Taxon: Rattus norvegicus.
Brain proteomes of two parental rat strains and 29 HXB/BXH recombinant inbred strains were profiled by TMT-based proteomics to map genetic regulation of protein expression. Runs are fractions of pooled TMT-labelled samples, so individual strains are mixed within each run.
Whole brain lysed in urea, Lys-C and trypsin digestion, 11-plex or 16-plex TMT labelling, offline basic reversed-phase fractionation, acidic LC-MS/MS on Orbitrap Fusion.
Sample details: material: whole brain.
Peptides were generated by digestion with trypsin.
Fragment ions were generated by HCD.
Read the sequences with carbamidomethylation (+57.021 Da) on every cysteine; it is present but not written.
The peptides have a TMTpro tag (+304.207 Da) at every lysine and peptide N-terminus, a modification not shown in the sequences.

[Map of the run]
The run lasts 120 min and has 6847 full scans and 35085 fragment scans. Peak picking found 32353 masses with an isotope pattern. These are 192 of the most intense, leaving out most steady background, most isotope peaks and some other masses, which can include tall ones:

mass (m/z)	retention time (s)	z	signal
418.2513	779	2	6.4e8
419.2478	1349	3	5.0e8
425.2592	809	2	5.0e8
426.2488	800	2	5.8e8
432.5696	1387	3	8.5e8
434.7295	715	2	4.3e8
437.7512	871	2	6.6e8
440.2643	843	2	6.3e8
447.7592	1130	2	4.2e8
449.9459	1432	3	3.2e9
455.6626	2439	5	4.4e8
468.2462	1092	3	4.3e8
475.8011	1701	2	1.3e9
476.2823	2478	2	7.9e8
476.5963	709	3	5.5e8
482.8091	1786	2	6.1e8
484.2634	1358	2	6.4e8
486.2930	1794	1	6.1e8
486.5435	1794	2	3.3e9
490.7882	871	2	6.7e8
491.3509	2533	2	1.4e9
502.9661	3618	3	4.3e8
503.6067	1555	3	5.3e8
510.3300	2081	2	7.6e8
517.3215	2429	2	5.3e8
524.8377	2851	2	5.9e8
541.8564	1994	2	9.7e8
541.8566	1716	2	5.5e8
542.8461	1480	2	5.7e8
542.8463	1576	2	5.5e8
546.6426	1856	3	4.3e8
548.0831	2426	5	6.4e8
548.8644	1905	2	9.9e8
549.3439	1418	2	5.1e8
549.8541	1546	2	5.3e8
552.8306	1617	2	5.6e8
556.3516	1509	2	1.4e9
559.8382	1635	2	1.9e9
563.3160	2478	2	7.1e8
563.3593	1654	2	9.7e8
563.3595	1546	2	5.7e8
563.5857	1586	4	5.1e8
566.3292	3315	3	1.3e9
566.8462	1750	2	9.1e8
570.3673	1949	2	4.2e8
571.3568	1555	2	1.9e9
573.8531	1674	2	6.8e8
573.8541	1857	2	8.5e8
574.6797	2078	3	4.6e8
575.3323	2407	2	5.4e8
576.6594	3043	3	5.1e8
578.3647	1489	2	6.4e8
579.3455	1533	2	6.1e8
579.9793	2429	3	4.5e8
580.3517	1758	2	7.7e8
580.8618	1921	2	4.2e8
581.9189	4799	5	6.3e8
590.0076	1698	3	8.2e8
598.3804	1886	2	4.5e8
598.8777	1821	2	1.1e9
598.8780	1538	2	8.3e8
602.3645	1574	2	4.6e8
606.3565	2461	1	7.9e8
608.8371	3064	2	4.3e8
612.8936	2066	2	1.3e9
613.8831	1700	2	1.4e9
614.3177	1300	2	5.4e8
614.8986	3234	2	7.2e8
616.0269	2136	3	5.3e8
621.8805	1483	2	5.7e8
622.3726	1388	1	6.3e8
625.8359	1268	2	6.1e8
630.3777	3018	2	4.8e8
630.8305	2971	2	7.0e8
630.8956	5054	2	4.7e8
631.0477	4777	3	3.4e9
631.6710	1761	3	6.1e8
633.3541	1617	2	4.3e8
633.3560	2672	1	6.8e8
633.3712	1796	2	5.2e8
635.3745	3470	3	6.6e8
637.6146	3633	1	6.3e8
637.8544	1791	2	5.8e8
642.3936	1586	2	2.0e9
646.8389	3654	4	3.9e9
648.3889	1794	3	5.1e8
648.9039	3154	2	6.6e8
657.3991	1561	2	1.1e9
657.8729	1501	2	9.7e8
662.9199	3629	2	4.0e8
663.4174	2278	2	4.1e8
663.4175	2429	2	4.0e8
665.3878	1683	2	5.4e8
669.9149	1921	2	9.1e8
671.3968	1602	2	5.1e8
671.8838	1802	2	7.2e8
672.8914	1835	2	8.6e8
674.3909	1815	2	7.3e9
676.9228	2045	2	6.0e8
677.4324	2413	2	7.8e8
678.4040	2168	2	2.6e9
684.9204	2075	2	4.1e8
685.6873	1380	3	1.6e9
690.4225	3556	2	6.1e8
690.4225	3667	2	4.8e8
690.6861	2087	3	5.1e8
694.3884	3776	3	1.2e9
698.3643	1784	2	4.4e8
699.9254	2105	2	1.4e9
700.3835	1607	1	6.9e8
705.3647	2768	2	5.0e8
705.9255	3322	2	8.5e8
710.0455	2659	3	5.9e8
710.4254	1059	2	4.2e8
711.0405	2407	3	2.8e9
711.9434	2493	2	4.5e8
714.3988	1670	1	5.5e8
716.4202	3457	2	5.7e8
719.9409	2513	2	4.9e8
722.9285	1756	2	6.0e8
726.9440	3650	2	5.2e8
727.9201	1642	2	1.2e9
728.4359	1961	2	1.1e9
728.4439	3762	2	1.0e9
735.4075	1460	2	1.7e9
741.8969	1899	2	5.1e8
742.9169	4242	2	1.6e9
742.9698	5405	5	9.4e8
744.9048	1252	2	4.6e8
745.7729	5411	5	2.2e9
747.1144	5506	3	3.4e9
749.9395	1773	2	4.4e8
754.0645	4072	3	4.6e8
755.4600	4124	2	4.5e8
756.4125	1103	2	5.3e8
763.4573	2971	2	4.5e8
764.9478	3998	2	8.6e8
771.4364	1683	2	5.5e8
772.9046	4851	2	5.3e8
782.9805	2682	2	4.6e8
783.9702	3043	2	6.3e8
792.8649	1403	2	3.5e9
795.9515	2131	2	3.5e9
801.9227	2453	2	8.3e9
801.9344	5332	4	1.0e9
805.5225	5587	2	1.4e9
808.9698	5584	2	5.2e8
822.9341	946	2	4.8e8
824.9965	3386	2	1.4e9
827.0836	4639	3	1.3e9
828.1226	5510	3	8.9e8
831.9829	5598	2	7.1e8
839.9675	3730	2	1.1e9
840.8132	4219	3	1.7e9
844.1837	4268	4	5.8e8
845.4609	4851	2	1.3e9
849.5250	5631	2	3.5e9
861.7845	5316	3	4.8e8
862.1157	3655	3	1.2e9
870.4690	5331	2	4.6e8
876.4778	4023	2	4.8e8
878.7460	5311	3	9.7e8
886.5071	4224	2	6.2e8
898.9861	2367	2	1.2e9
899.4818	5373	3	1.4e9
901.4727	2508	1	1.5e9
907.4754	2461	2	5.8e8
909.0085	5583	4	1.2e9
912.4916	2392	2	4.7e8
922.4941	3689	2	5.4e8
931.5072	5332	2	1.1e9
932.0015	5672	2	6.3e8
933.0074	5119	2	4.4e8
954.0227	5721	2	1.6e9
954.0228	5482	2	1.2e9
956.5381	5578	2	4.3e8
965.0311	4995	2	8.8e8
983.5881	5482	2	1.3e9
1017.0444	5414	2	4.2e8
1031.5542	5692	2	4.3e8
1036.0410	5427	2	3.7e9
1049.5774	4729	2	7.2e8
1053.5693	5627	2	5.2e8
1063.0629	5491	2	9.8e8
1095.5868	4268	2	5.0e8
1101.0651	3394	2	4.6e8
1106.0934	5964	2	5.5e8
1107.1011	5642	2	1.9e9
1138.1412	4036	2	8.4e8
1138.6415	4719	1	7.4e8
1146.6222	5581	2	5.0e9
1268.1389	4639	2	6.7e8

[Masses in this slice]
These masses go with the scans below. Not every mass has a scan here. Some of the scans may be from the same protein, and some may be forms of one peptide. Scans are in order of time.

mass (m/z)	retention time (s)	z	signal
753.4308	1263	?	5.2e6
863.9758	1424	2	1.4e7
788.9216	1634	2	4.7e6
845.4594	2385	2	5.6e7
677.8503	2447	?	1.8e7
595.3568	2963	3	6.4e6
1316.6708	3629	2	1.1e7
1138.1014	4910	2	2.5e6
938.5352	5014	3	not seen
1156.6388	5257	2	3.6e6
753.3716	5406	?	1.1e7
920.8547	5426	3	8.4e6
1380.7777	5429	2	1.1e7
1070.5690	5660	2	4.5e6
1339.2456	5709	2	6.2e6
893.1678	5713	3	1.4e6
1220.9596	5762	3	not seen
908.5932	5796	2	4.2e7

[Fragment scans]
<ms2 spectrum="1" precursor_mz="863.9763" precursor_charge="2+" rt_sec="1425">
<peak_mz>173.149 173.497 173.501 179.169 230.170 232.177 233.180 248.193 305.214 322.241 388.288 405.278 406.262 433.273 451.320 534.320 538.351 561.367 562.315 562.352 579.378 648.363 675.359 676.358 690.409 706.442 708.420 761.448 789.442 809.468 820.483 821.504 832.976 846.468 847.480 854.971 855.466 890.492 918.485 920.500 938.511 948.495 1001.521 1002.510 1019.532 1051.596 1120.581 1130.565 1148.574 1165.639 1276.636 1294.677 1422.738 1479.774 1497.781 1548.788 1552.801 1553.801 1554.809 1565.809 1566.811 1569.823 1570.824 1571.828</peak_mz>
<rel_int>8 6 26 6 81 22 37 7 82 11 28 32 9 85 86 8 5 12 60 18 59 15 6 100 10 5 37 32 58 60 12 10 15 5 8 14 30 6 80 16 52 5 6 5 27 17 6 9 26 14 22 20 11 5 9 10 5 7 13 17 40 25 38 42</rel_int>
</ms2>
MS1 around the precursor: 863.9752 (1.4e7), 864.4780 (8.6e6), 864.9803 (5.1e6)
Best hit: QENIETEQK
Confidence: near certain, 99%
From: Kinesin heavy chain isoform 5A (Kif5a, Q6QLM7)
Marked peaks: whole tag at 305.214, a1 at 405.278, b1 at 433.273, y1 at 451.320, a2 at 534.320, y2-H2O at 561.367, b2 at 562.315, y2-NH3 at 562.352, y2 at 579.378, a3 at 648.363, b3 at 676.358, y3-H2O at 690.409, y3 at 708.420, a4 at 761.448, b4 at 789.442, y4 at 809.468, prec-H2O++ at 854.971, prec-NH3++ at 855.466, a5 at 890.492, b5 at 918.485, y5-H2O at 920.500, y5 at 938.511, b6-H2O at 1001.521, b6-NH3 at 1002.510, b6 at 1019.532, y6 at 1051.596, a7 at 1120.581, b7-H2O at 1130.565, b7 at 1148.574, y7 at 1165.639, b8 at 1276.636, y8 at 1294.677

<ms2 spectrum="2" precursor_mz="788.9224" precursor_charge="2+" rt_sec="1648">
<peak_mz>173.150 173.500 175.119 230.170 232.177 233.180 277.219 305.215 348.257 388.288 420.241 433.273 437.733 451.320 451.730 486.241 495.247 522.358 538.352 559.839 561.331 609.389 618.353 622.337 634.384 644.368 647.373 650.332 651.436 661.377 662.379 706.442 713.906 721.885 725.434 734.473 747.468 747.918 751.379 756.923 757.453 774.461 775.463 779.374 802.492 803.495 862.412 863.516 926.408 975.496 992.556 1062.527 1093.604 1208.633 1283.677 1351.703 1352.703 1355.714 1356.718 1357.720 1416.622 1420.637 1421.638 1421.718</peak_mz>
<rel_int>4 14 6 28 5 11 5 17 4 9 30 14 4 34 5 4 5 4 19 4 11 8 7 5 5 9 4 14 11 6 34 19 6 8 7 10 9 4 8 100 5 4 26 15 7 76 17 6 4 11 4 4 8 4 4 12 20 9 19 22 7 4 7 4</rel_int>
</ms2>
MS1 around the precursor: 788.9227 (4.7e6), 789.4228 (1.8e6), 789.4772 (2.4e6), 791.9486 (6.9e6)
Best hit: DTEEM(+15.99)LSK
Confidence: near certain, 99%
From: Charged multivesicular body protein 4B (Chmp4b, A0A8I5ZP83)
Marked peaks: whole tag at 305.215, b1 at 420.241, y1 at 451.320, y2 at 538.352, a3 at 622.337, b3 at 650.332, y3 at 651.436, y4-CH4SO at 734.473, a4 at 751.379, prec-CH4SO++ at 756.923, b4 at 779.374, b5-CH4SO at 862.412, y5-CH4SO at 863.516, b5 at 926.408, b6-CH4SO at 975.496, y6-CH4SO at 992.556, b7-CH4SO at 1062.527, y7-CH4SO at 1093.604

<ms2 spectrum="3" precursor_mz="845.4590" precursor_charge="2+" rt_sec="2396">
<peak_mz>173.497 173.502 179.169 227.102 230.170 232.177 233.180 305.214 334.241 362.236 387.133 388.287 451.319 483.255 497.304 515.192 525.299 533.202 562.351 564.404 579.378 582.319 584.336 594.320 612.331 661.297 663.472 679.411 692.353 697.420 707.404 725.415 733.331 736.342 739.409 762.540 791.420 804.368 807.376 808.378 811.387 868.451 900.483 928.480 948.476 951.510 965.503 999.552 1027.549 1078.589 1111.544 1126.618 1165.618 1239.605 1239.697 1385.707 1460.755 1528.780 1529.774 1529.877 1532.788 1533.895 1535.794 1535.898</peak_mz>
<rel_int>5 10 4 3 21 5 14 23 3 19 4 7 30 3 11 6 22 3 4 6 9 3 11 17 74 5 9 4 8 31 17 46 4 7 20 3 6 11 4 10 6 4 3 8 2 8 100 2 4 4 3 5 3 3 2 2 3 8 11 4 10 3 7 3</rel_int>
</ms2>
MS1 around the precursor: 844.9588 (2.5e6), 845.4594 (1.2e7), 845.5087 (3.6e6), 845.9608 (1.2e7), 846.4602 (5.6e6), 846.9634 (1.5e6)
Best hit: GYSIPECQK
Confidence: near certain, 99%
From: Citrate synthase, mitochondrial (Cs, Q8VHF5)
Marked peaks: int. PE at 227.102, whole tag at 305.214, a1 at 334.241, b1 at 362.236, int. PEC at 387.133, y1 at 451.319, y5++ at 483.255, a2 at 497.304, int. PECQ at 515.192, b2 at 525.299, y2-NH3 at 562.351, y2 at 579.378, a3 at 584.336, b3-H2O at 594.320, b3 at 612.331, a4 at 697.420, b4-H2O at 707.404, b4 at 725.415, y3 at 739.409, y4 at 868.451, y5-NH3 at 948.476, b6 at 951.510, y5 at 965.503, y6 at 1078.589, b7 at 1111.544, y7 at 1165.618, b8 at 1239.605

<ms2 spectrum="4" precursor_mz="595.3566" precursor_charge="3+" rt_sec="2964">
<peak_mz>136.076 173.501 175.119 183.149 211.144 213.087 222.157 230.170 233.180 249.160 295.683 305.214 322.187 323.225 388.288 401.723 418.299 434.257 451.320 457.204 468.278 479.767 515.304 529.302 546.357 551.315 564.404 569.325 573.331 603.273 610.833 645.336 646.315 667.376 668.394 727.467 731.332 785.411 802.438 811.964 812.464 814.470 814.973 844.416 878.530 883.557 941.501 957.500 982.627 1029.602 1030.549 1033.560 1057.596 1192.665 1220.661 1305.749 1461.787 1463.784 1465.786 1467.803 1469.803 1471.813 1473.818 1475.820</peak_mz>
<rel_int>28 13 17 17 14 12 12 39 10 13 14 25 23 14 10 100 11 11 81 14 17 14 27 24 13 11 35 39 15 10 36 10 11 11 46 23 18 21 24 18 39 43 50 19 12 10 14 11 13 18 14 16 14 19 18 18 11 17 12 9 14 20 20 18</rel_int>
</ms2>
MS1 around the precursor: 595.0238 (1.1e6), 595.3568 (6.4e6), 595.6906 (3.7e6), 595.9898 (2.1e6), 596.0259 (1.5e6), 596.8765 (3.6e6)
Best hit: ERPDVGVYIK
Confidence: near certain, 99%
From: Kinesin-like protein (Kif3a, A0A8I6AP89)
Marked peaks: imm Y at 136.076, b2++ at 295.683, whole tag at 305.214, b4++ at 401.723, b1 at 434.257, y1 at 451.320, b6++ at 479.767, b7++ at 529.302, y2 at 564.404, b2-NH3 at 573.331, b8++ at 610.833, b9++ at 667.376, y3 at 727.467, b4-NH3 at 785.411, b4 at 802.438, y5 at 883.557, b6-NH3 at 941.501, y6 at 982.627, a7 at 1029.602, b7 at 1057.596, a8 at 1192.665, b8 at 1220.661

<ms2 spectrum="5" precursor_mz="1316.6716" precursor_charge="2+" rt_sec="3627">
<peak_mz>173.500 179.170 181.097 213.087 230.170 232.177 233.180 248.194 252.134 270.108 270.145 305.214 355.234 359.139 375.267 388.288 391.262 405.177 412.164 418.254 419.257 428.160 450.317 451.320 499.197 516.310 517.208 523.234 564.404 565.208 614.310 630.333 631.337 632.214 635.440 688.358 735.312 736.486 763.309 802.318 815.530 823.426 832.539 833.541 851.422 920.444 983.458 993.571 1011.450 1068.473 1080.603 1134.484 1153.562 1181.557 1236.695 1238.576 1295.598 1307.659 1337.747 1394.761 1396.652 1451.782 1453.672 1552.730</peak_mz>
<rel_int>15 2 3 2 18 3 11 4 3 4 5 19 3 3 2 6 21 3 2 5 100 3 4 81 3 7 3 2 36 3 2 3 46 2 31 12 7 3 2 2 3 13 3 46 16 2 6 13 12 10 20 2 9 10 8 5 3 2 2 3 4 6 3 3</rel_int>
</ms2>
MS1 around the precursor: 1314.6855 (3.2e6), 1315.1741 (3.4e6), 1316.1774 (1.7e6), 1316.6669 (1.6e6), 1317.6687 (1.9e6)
Best hit: NPDGYCGLGGTGVSCPTAIK
Confidence: near certain, 99%
From: Mitochondrial peptide methionine sulfoxide reductase (Msra, Q923M1)
Marked peaks: int. PD at 213.087, int. PTA-H2O at 252.134, int. PDG at 270.108, int. PTA at 270.145, whole tag at 305.214, int. CPT at 359.139, a1 at 391.262, b1 at 419.257, y1 at 451.320, b2 at 516.310, y2 at 564.404, b3-NH3 at 614.310, b3 at 631.337, y3 at 635.440, b4 at 688.358, y4 at 736.486, y5-H2O at 815.530, a5 at 823.426, y5 at 833.541, b5 at 851.422, a6 at 983.458, y6 at 993.571, b6 at 1011.450, b7 at 1068.473, y7 at 1080.603, a8 at 1153.562, b8 at 1181.557, y9 at 1236.695, b9 at 1238.576, b10 at 1295.598, prec-H2O++ at 1307.659, y10 at 1337.747, y11 at 1394.761, b11 at 1396.652, y12 at 1451.782, b12 at 1453.672, b13 at 1552.730

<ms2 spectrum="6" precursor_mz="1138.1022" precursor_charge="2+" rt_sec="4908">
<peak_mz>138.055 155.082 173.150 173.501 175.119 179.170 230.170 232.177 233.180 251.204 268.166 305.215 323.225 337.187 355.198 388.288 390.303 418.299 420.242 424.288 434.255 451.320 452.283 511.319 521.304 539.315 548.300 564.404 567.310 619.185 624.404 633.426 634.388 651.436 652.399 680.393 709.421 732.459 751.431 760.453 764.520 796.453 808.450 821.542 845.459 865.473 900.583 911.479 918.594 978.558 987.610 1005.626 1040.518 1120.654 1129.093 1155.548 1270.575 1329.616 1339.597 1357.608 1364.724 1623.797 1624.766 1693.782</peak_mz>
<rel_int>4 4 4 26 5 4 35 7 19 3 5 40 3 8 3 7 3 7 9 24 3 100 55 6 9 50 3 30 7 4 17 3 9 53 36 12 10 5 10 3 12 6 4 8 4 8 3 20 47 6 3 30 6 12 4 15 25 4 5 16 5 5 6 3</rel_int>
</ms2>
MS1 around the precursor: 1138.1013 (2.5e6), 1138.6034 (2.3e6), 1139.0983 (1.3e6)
Best hit: FSIGSDEDDSPGLSIK
Confidence: near certain, 99%
From: Anion exchange protein 3 (Slc4a3, P23348)
Marked peaks: int. PG at 155.082, int. PGL at 268.166, whole tag at 305.215, int. SPGL at 355.198, a1 at 424.288, y1 at 451.320, b1 at 452.283, a2 at 511.319, b2-H2O at 521.304, b2 at 539.315, y2 at 564.404, a3 at 624.404, y3-H2O at 633.426, b3-H2O at 634.388, y3 at 651.436, b3 at 652.399, b4 at 709.421, y4 at 764.520, b5 at 796.453, y5 at 821.542, y6-H2O at 900.583, b6 at 911.479, y6 at 918.594, y7-H2O at 987.610, y7 at 1005.626, b7 at 1040.518, y8 at 1120.654, prec-H2O++ at 1129.093, b8 at 1155.548, b9 at 1270.575, a10 at 1329.616, b10-H2O at 1339.597, b10 at 1357.608, y10 at 1364.724, y13 at 1623.797, b13 at 1624.766, b14-H2O at 1693.782

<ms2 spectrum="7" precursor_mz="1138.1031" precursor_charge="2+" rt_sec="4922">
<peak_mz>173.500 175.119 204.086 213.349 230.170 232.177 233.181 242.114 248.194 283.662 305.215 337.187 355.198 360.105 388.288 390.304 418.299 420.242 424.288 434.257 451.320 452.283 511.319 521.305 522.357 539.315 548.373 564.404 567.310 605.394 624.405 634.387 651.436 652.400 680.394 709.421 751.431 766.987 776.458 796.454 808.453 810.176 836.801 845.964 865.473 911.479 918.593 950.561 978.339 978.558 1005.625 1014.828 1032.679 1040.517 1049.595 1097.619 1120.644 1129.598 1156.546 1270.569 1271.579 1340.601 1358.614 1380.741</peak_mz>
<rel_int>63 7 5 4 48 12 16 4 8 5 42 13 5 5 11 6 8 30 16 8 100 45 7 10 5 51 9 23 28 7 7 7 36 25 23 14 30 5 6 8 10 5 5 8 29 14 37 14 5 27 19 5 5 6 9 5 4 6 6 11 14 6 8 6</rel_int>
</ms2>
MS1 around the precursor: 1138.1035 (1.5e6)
Same precursor as scan 6 and at about the same time. Shared peaks include that scan's b7, b9, y1, y2, y3, y6, y7 and y8.
Best hit: FSIGSDEDDSPGLSIK
Confidence: near certain, 99%
From: Anion exchange protein 3 (Slc4a3, P23348)
Marked peaks: int. SPG at 242.114, whole tag at 305.215, int. SPGL at 355.198, int. DED at 360.105, a1 at 424.288, y1 at 451.320, b1 at 452.283, a2 at 511.319, b2-H2O at 521.305, b2 at 539.315, y2 at 564.404, a3 at 624.405, b3-H2O at 634.387, y3 at 651.436, b3 at 652.400, b4 at 709.421, b5 at 796.454, b6 at 911.479, y6 at 918.593, y7 at 1005.625, b7 at 1040.517, y8 at 1120.644, b9 at 1270.569, b9 13C at 1271.579

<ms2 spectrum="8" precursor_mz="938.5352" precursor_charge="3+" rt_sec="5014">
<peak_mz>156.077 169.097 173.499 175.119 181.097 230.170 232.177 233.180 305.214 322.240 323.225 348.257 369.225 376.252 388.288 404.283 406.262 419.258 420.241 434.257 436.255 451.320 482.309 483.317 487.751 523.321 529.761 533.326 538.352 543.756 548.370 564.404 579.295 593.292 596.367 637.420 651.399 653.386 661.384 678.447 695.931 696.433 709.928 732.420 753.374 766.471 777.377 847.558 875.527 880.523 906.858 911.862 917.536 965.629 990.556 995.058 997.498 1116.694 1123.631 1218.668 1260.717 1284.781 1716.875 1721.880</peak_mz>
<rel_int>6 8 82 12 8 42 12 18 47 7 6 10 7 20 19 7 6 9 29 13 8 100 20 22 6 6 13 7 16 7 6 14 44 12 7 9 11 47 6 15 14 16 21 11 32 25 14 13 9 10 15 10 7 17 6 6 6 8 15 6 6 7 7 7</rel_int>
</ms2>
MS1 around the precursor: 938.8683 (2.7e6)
Best hit: DLKPENILLDDNM(+15.99)NIK
Confidence: near certain, 99%
From: Phosphorylase b kinase gamma catalytic chain, skeletal muscle/heart isoform (Phkg1, P13286)
Marked peaks: whole tag at 305.214, b1 at 420.241, y1 at 451.320, b3++ at 483.317, b2 at 533.326, y2 at 564.404, b5++ at 596.367, b6++ at 653.386, y3 at 678.447, b7++ at 709.928, b8++ at 766.471, y5-CH4SO at 875.527, b10++ at 880.523, b3 at 965.629, y6-CH4SO at 990.556, b12++ at 995.058, y8-CH4SO at 1218.668

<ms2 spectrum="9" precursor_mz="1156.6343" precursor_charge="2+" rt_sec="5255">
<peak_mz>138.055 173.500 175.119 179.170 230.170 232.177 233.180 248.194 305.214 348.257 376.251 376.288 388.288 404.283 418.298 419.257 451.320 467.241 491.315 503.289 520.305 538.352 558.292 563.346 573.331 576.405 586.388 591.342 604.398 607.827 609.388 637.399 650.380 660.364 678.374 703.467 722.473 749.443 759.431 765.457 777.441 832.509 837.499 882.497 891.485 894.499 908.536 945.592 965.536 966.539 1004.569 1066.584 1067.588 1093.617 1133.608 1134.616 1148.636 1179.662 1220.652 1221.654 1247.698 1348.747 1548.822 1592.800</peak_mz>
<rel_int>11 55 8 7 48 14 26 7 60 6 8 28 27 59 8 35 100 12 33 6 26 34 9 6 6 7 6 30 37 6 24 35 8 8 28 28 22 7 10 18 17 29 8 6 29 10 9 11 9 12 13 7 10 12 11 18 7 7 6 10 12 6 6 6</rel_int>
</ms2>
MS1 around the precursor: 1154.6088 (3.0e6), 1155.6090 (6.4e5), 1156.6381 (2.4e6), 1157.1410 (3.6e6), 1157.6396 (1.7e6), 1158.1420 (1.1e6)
Best hit: NTASVNLELTAEQWK
Confidence: very likely, 90%
From: Kinesin heavy chain isoform 5A (Kif5a, Q6QLM7)
Marked peaks: whole tag at 305.214, b1 at 419.257, y1 at 451.320, b2 at 520.305, a3 at 563.346, b3-H2O at 573.331, b3 at 591.342, y2 at 637.399, a4 at 650.380, b4-H2O at 660.364, b4 at 678.374, a5 at 749.443, b5-H2O at 759.431, y3 at 765.457, b5 at 777.441, b6 at 891.485, y4 at 894.499, y5 at 965.536, b7 at 1004.569, y6 at 1066.584, b8 at 1133.608, y7 at 1179.662

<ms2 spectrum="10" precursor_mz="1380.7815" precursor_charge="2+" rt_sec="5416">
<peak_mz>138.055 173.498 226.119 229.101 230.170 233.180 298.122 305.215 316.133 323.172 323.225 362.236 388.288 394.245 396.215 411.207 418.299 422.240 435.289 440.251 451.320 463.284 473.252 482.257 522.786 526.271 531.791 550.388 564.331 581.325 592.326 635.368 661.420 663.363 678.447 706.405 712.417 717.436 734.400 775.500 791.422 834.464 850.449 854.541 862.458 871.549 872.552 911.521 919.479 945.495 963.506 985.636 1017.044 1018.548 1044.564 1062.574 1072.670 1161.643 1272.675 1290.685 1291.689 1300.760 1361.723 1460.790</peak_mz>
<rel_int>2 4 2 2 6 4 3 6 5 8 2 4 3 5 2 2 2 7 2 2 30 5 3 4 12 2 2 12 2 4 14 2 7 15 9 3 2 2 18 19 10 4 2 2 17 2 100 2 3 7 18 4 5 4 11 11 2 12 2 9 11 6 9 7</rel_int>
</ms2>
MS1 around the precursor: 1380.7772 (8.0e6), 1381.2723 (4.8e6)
Best hit: GTEAAGATVVEAVPMSLPPQVK
Confidence: near certain, 99%
From: Alpha-1-antiproteinase (Serpina1, P17475)
Marked peaks: int. PQ at 226.119, int. PM at 229.101, int. PMS-H2O at 298.122, whole tag at 305.215, int. PMS at 316.133, int. PPQ at 323.172, b1 at 362.236, int. PPQV at 422.240, a2 at 435.289, y1 at 451.320, b2 at 463.284, int. PMSLP at 526.271, y2 at 550.388, a3 at 564.331, b3 at 592.326, a4 at 635.368, y3-NH3 at 661.420, b4 at 663.363, y3 at 678.447, a5 at 706.405, b5 at 734.400, y4 at 775.500, b6 at 791.422, a7 at 834.464, b7 at 862.458, y5 at 872.552, b8-H2O at 945.495, b8 at 963.506, y6 at 985.636, b9-H2O at 1044.564, b9 at 1062.574, y7 at 1072.670, b10 at 1161.643, b11-H2O at 1272.675, b11 at 1290.685, b11 13C at 1291.689, y9 at 1300.760, b12 at 1361.723, b13 at 1460.790

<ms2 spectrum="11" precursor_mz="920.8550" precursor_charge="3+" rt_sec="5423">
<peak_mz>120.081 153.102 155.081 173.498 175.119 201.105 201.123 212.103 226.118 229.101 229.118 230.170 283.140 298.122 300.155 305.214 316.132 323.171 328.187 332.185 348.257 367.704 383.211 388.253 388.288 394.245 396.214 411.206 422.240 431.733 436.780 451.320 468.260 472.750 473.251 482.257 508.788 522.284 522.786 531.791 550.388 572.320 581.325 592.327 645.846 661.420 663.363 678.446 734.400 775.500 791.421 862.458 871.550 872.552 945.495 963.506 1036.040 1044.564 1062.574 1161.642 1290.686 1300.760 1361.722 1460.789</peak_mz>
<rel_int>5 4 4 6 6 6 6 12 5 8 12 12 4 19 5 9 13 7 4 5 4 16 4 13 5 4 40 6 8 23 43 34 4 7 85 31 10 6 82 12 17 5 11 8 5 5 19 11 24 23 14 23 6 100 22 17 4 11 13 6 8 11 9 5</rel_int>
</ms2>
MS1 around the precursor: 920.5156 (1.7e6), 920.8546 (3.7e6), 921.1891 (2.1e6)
The same neutral mass as scan 10, at another charge and at about the same time. The peaks in common include scan 10's b12, b13, y1, y2, y3, y4, y5 and y9.
Best hit: GTEAAGATVVEAVPMSLPPQVK
Confidence: near certain, 99%
From: Alpha-1-antiproteinase (Serpina1, P17475)
Marked peaks: int. PM-CO at 201.105, int. TV at 201.123, int. PQ at 226.118, int. PM at 229.101, int. VE at 229.118, int. PMS-H2O at 298.122, int. VEA at 300.155, whole tag at 305.214, int. PMS at 316.132, int. PPQ at 323.171, int. VVE at 328.187, y4++ at 388.253, int. PPQV at 422.240, y5++ at 436.780, y1 at 451.320, y2 at 550.388, b3 at 592.327, y3-NH3 at 661.420, b4 at 663.363, y3 at 678.446, b5 at 734.400, y4 at 775.500, b6 at 791.421, b7 at 862.458, y5 at 872.552, b8-H2O at 945.495, b8 at 963.506, b9-H2O at 1044.564, b9 at 1062.574, b10 at 1161.642, b11 at 1290.686, y9 at 1300.760, b12 at 1361.722, b13 at 1460.789

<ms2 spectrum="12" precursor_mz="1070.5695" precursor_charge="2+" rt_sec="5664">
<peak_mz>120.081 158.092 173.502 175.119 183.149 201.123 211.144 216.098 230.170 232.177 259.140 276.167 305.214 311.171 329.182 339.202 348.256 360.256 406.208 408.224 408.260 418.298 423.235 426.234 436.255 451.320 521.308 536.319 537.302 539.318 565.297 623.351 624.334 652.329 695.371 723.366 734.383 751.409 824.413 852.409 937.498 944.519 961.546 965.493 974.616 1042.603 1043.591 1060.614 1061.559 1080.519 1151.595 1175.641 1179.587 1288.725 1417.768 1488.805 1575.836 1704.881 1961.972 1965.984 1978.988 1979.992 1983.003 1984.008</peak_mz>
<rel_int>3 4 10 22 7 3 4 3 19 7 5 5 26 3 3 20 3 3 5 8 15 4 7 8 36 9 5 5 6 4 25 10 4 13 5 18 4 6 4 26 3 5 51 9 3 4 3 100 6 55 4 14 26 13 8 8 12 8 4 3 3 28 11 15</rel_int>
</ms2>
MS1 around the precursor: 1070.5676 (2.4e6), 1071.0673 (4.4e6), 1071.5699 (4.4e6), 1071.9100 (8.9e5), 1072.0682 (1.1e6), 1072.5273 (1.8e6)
Best hit: MESAELDVPIQSIFTR
Confidence: near certain, 99%
From: Thrombospondin-1 (Thbs1, A0A0G2JV24)
Marked peaks: imm F at 120.081, y1-NH3 at 158.092, y1 at 175.119, int. PI-CO at 183.149, int. SI at 201.123, int. PI at 211.144, int. QS at 216.098, y2-NH3 at 259.140, y2 at 276.167, whole tag at 305.214, int. IQS-H2O at 311.171, int. IQS at 329.182, int. PIQ at 339.202, y3-NH3 at 406.208, a1 at 408.260, y3 at 423.235, int. PIQS at 426.234, b1 at 436.255, y4 at 536.319, a2 at 537.302, int. PIQSI at 539.318, b2 at 565.297, y5 at 623.351, a3 at 624.334, b3 at 652.329, a4 at 695.371, b4 at 723.366, y6-NH3 at 734.383, y6 at 751.409, a5 at 824.413, b5 at 852.409, a6 at 937.498, y8-NH3 at 944.519, y8 at 961.546, b6 at 965.493, y9-H2O at 1042.603, y9-NH3 at 1043.591, y9 at 1060.614, prec-H2O++ at 1061.559, b7 at 1080.519, a8 at 1151.595, y10 at 1175.641, b8 at 1179.587, y11 at 1288.725, y12 at 1417.768, y13 at 1488.805, y14 at 1575.836, y15 at 1704.881

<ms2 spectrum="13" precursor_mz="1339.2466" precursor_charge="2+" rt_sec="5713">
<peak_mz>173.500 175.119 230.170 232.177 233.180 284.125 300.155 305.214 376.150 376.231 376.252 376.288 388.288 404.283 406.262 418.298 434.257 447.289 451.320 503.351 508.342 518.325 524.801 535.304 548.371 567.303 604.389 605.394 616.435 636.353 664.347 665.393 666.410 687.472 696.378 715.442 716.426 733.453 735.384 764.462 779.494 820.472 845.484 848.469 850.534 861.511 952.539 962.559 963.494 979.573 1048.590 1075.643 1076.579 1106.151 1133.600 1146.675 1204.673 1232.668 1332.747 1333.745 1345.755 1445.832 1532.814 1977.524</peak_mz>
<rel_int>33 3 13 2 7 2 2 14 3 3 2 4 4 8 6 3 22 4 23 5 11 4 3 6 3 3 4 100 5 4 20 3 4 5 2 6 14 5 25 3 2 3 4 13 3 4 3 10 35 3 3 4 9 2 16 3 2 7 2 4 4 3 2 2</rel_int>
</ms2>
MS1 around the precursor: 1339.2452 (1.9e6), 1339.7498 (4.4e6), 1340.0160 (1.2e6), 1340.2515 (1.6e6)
Best hit: ETEALDLGVLGEALTQQPGK
Confidence: near certain, 99%
From: Epsin-3 (Epn3, Q4V882)
Marked peaks: int. ALD at 300.155, whole tag at 305.214, a1 at 406.262, b1 at 434.257, y1 at 451.320, y2 at 508.342, b2 at 535.304, y3 at 605.394, a3 at 636.353, b3 at 664.347, y4-H2O at 715.442, y4-NH3 at 716.426, y4 at 733.453, b4 at 735.384, a5 at 820.472, b5 at 848.469, y5 at 861.511, y6 at 962.559, b6 at 963.494, a7 at 1048.590, y7 at 1075.643, b7 at 1076.579, b8 at 1133.600, y8 at 1146.675, a9 at 1204.673, b9 at 1232.668, y10 at 1332.747, y10 13C at 1333.745, b10 at 1345.755, y11 at 1445.832

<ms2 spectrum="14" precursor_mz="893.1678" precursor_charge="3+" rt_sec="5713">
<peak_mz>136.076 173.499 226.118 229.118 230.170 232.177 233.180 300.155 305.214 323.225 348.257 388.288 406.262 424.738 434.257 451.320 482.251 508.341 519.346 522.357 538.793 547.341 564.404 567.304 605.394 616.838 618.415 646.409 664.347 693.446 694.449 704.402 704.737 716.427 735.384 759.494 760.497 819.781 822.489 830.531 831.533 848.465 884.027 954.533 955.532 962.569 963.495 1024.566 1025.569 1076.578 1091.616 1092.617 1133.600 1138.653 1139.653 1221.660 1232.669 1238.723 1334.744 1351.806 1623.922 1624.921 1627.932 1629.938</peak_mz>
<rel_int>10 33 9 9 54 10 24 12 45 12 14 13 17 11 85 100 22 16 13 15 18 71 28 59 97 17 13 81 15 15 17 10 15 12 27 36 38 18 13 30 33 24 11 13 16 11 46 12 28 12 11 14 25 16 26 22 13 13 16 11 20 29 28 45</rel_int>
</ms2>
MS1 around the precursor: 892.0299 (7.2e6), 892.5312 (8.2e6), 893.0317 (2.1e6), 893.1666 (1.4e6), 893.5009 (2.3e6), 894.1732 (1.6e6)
The same neutral mass as scan 13, at another charge and at about the same time. The peaks in common include that scan's b5, b6, b7, b8, b9, y1, y2 and y3.
Best hit: ETEALDLGVLGEALTQQPGK
Confidence: near certain, 99%
From: Epsin-3 (Epn3, Q4V882)
Marked peaks: int. ALD at 300.155, whole tag at 305.214, a1 at 406.262, b1 at 434.257, y1 at 451.320, y2 at 508.341, y3 at 605.394, b3 at 664.347, y4-NH3 at 716.427, b4 at 735.384, b5 at 848.465, b6 at 963.495, b7 at 1076.578, b8 at 1133.600, b9 at 1232.669
Likely co-fragmented peptide: ELVIAMEELK (2+, m/z 892.03): b2 at 547.341, y2 at 564.404, b3 at 646.409, y3 at 693.446, b4 at 759.494, y4 at 822.489, b5 at 830.531, y6 at 1024.566

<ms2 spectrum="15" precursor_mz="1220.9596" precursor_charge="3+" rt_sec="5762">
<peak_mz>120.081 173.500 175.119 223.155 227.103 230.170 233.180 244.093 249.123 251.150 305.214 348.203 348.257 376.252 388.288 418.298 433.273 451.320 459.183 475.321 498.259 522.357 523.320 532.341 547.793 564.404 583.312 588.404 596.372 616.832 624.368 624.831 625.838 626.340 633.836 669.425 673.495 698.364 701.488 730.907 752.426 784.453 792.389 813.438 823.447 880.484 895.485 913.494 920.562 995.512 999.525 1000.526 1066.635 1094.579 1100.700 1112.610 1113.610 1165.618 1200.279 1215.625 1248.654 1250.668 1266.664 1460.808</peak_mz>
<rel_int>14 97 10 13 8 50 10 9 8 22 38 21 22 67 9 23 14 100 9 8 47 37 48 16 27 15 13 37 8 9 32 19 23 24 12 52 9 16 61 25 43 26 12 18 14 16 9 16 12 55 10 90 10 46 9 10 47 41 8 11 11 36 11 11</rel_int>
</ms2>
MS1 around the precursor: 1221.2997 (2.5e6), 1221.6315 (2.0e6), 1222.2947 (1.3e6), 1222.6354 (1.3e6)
Best hit: AFTQQDVATFSELTGDANPLHLSEDFAK
Confidence: near certain, 99%
From: Ribonuclease P/MRP subunit p14 (Rpp14, A0A8I6A0M8)
Marked peaks: imm F at 120.081, int. LH-CO at 223.155, int. QD at 244.093, int. FT at 249.123, int. LH at 251.150, whole tag at 305.214, int. PLH at 348.203, a1 at 348.257, b1 at 376.252, y1 at 451.320, y2 at 522.357, b2 at 523.320, a3 at 596.372, y8-H2O++ at 616.832, b3 at 624.368, y8++ at 625.838, y8++ 13C at 626.340, y3 at 669.425, y10++ at 730.907, b4 at 752.426, y4 at 784.453, y12++ at 823.447, b5 at 880.484, y5-H2O at 895.485, y5 at 913.494, b6 at 995.512, y6 at 1000.526, b7 at 1094.579, y7 at 1113.610, b8 at 1165.618, y8 at 1250.668, b9 at 1266.664, y10 at 1460.808

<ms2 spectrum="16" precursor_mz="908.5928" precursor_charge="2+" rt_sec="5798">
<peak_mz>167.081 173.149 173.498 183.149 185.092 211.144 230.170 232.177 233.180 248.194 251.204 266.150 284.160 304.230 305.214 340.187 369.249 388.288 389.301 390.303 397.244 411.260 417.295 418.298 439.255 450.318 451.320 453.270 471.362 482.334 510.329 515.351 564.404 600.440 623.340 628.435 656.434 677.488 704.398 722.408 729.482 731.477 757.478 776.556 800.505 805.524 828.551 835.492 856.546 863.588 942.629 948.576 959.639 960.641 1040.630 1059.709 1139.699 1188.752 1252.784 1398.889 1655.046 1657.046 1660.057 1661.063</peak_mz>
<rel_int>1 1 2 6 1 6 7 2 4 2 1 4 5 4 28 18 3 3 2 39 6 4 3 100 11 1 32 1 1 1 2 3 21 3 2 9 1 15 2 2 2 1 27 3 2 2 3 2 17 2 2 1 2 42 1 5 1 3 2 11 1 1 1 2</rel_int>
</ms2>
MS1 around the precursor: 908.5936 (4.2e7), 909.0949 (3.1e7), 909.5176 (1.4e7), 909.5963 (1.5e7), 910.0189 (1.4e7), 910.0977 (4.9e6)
Best hit: LPIEVPSVILK
Confidence: near certain, 99%
From: Family with sequence similarity 120 member C (Fam120c, A0A8I6A052)
Marked peaks: int. PS-H2O at 167.081, int. PI-CO at 183.149, int. PS at 185.092, int. PI at 211.144, int. VPS-H2O at 266.150, int. VPS at 284.160, whole tag at 305.214, int. PIE at 340.187, a1 at 390.303, int. PSVI at 397.244, b1 at 418.298, int. PIEV at 439.255, y1 at 451.320, int. PSVIL at 510.329, b2 at 515.351, y2 at 564.404, a3 at 600.440, int. PIEVPS at 623.340, b3 at 628.435, y3 at 677.488, a4 at 729.482, b4 at 757.478, y4 at 776.556, a5 at 828.551, b5 at 856.546, y5 at 863.588, y6-H2O at 942.629, y6 at 960.641, b7 at 1040.630, y7 at 1059.709, b8 at 1139.699, y8 at 1188.752, b9 at 1252.784, y10 at 1398.889

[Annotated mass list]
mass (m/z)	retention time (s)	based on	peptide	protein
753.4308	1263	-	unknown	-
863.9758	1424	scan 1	QENIETEQK	Kif5a
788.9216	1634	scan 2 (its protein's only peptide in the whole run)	DTEEM(+15.99)LSK	Chmp4b (rests on one peptide)
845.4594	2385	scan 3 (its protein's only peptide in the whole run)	GYSIPECQK	Cs (rests on one peptide)
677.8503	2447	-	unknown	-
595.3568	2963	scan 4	ERPDVGVYIK	Kif3a
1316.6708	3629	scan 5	NPDGYCGLGGTGVSCPTAIK	Msra
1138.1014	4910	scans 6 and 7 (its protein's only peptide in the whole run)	FSIGSDEDDSPGLSIK	Slc4a3 (rests on one peptide)
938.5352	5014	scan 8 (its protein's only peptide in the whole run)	DLKPENILLDDNM(+15.99)NIK	Phkg1 (rests on one peptide)
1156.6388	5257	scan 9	NTASVNLELTAEQWK	Kif5a
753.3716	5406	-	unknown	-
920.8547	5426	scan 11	GTEAAGATVVEAVPMSLPPQVK	Serpina1
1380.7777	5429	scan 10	GTEAAGATVVEAVPMSLPPQVK	Serpina1
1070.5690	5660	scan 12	MESAELDVPIQSIFTR	Thbs1
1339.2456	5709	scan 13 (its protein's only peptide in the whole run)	ETEALDLGVLGEALTQQPGK	Epn3 (rests on one peptide)
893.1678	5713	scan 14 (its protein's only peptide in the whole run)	ETEALDLGVLGEALTQQPGK	Epn3 (rests on one peptide)
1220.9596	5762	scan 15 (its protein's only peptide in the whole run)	AFTQQDVATFSELTGDANPLHLSEDFAK	Rpp14 (rests on one peptide)
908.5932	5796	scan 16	LPIEVPSVILK	Fam120c

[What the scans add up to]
- Scans 1 and 9: 2 peptides of Kinesin heavy chain isoform 5A (Kif5a, Q6QLM7). These scans cover residues 215-223 and 329-343 of its 1027 residues.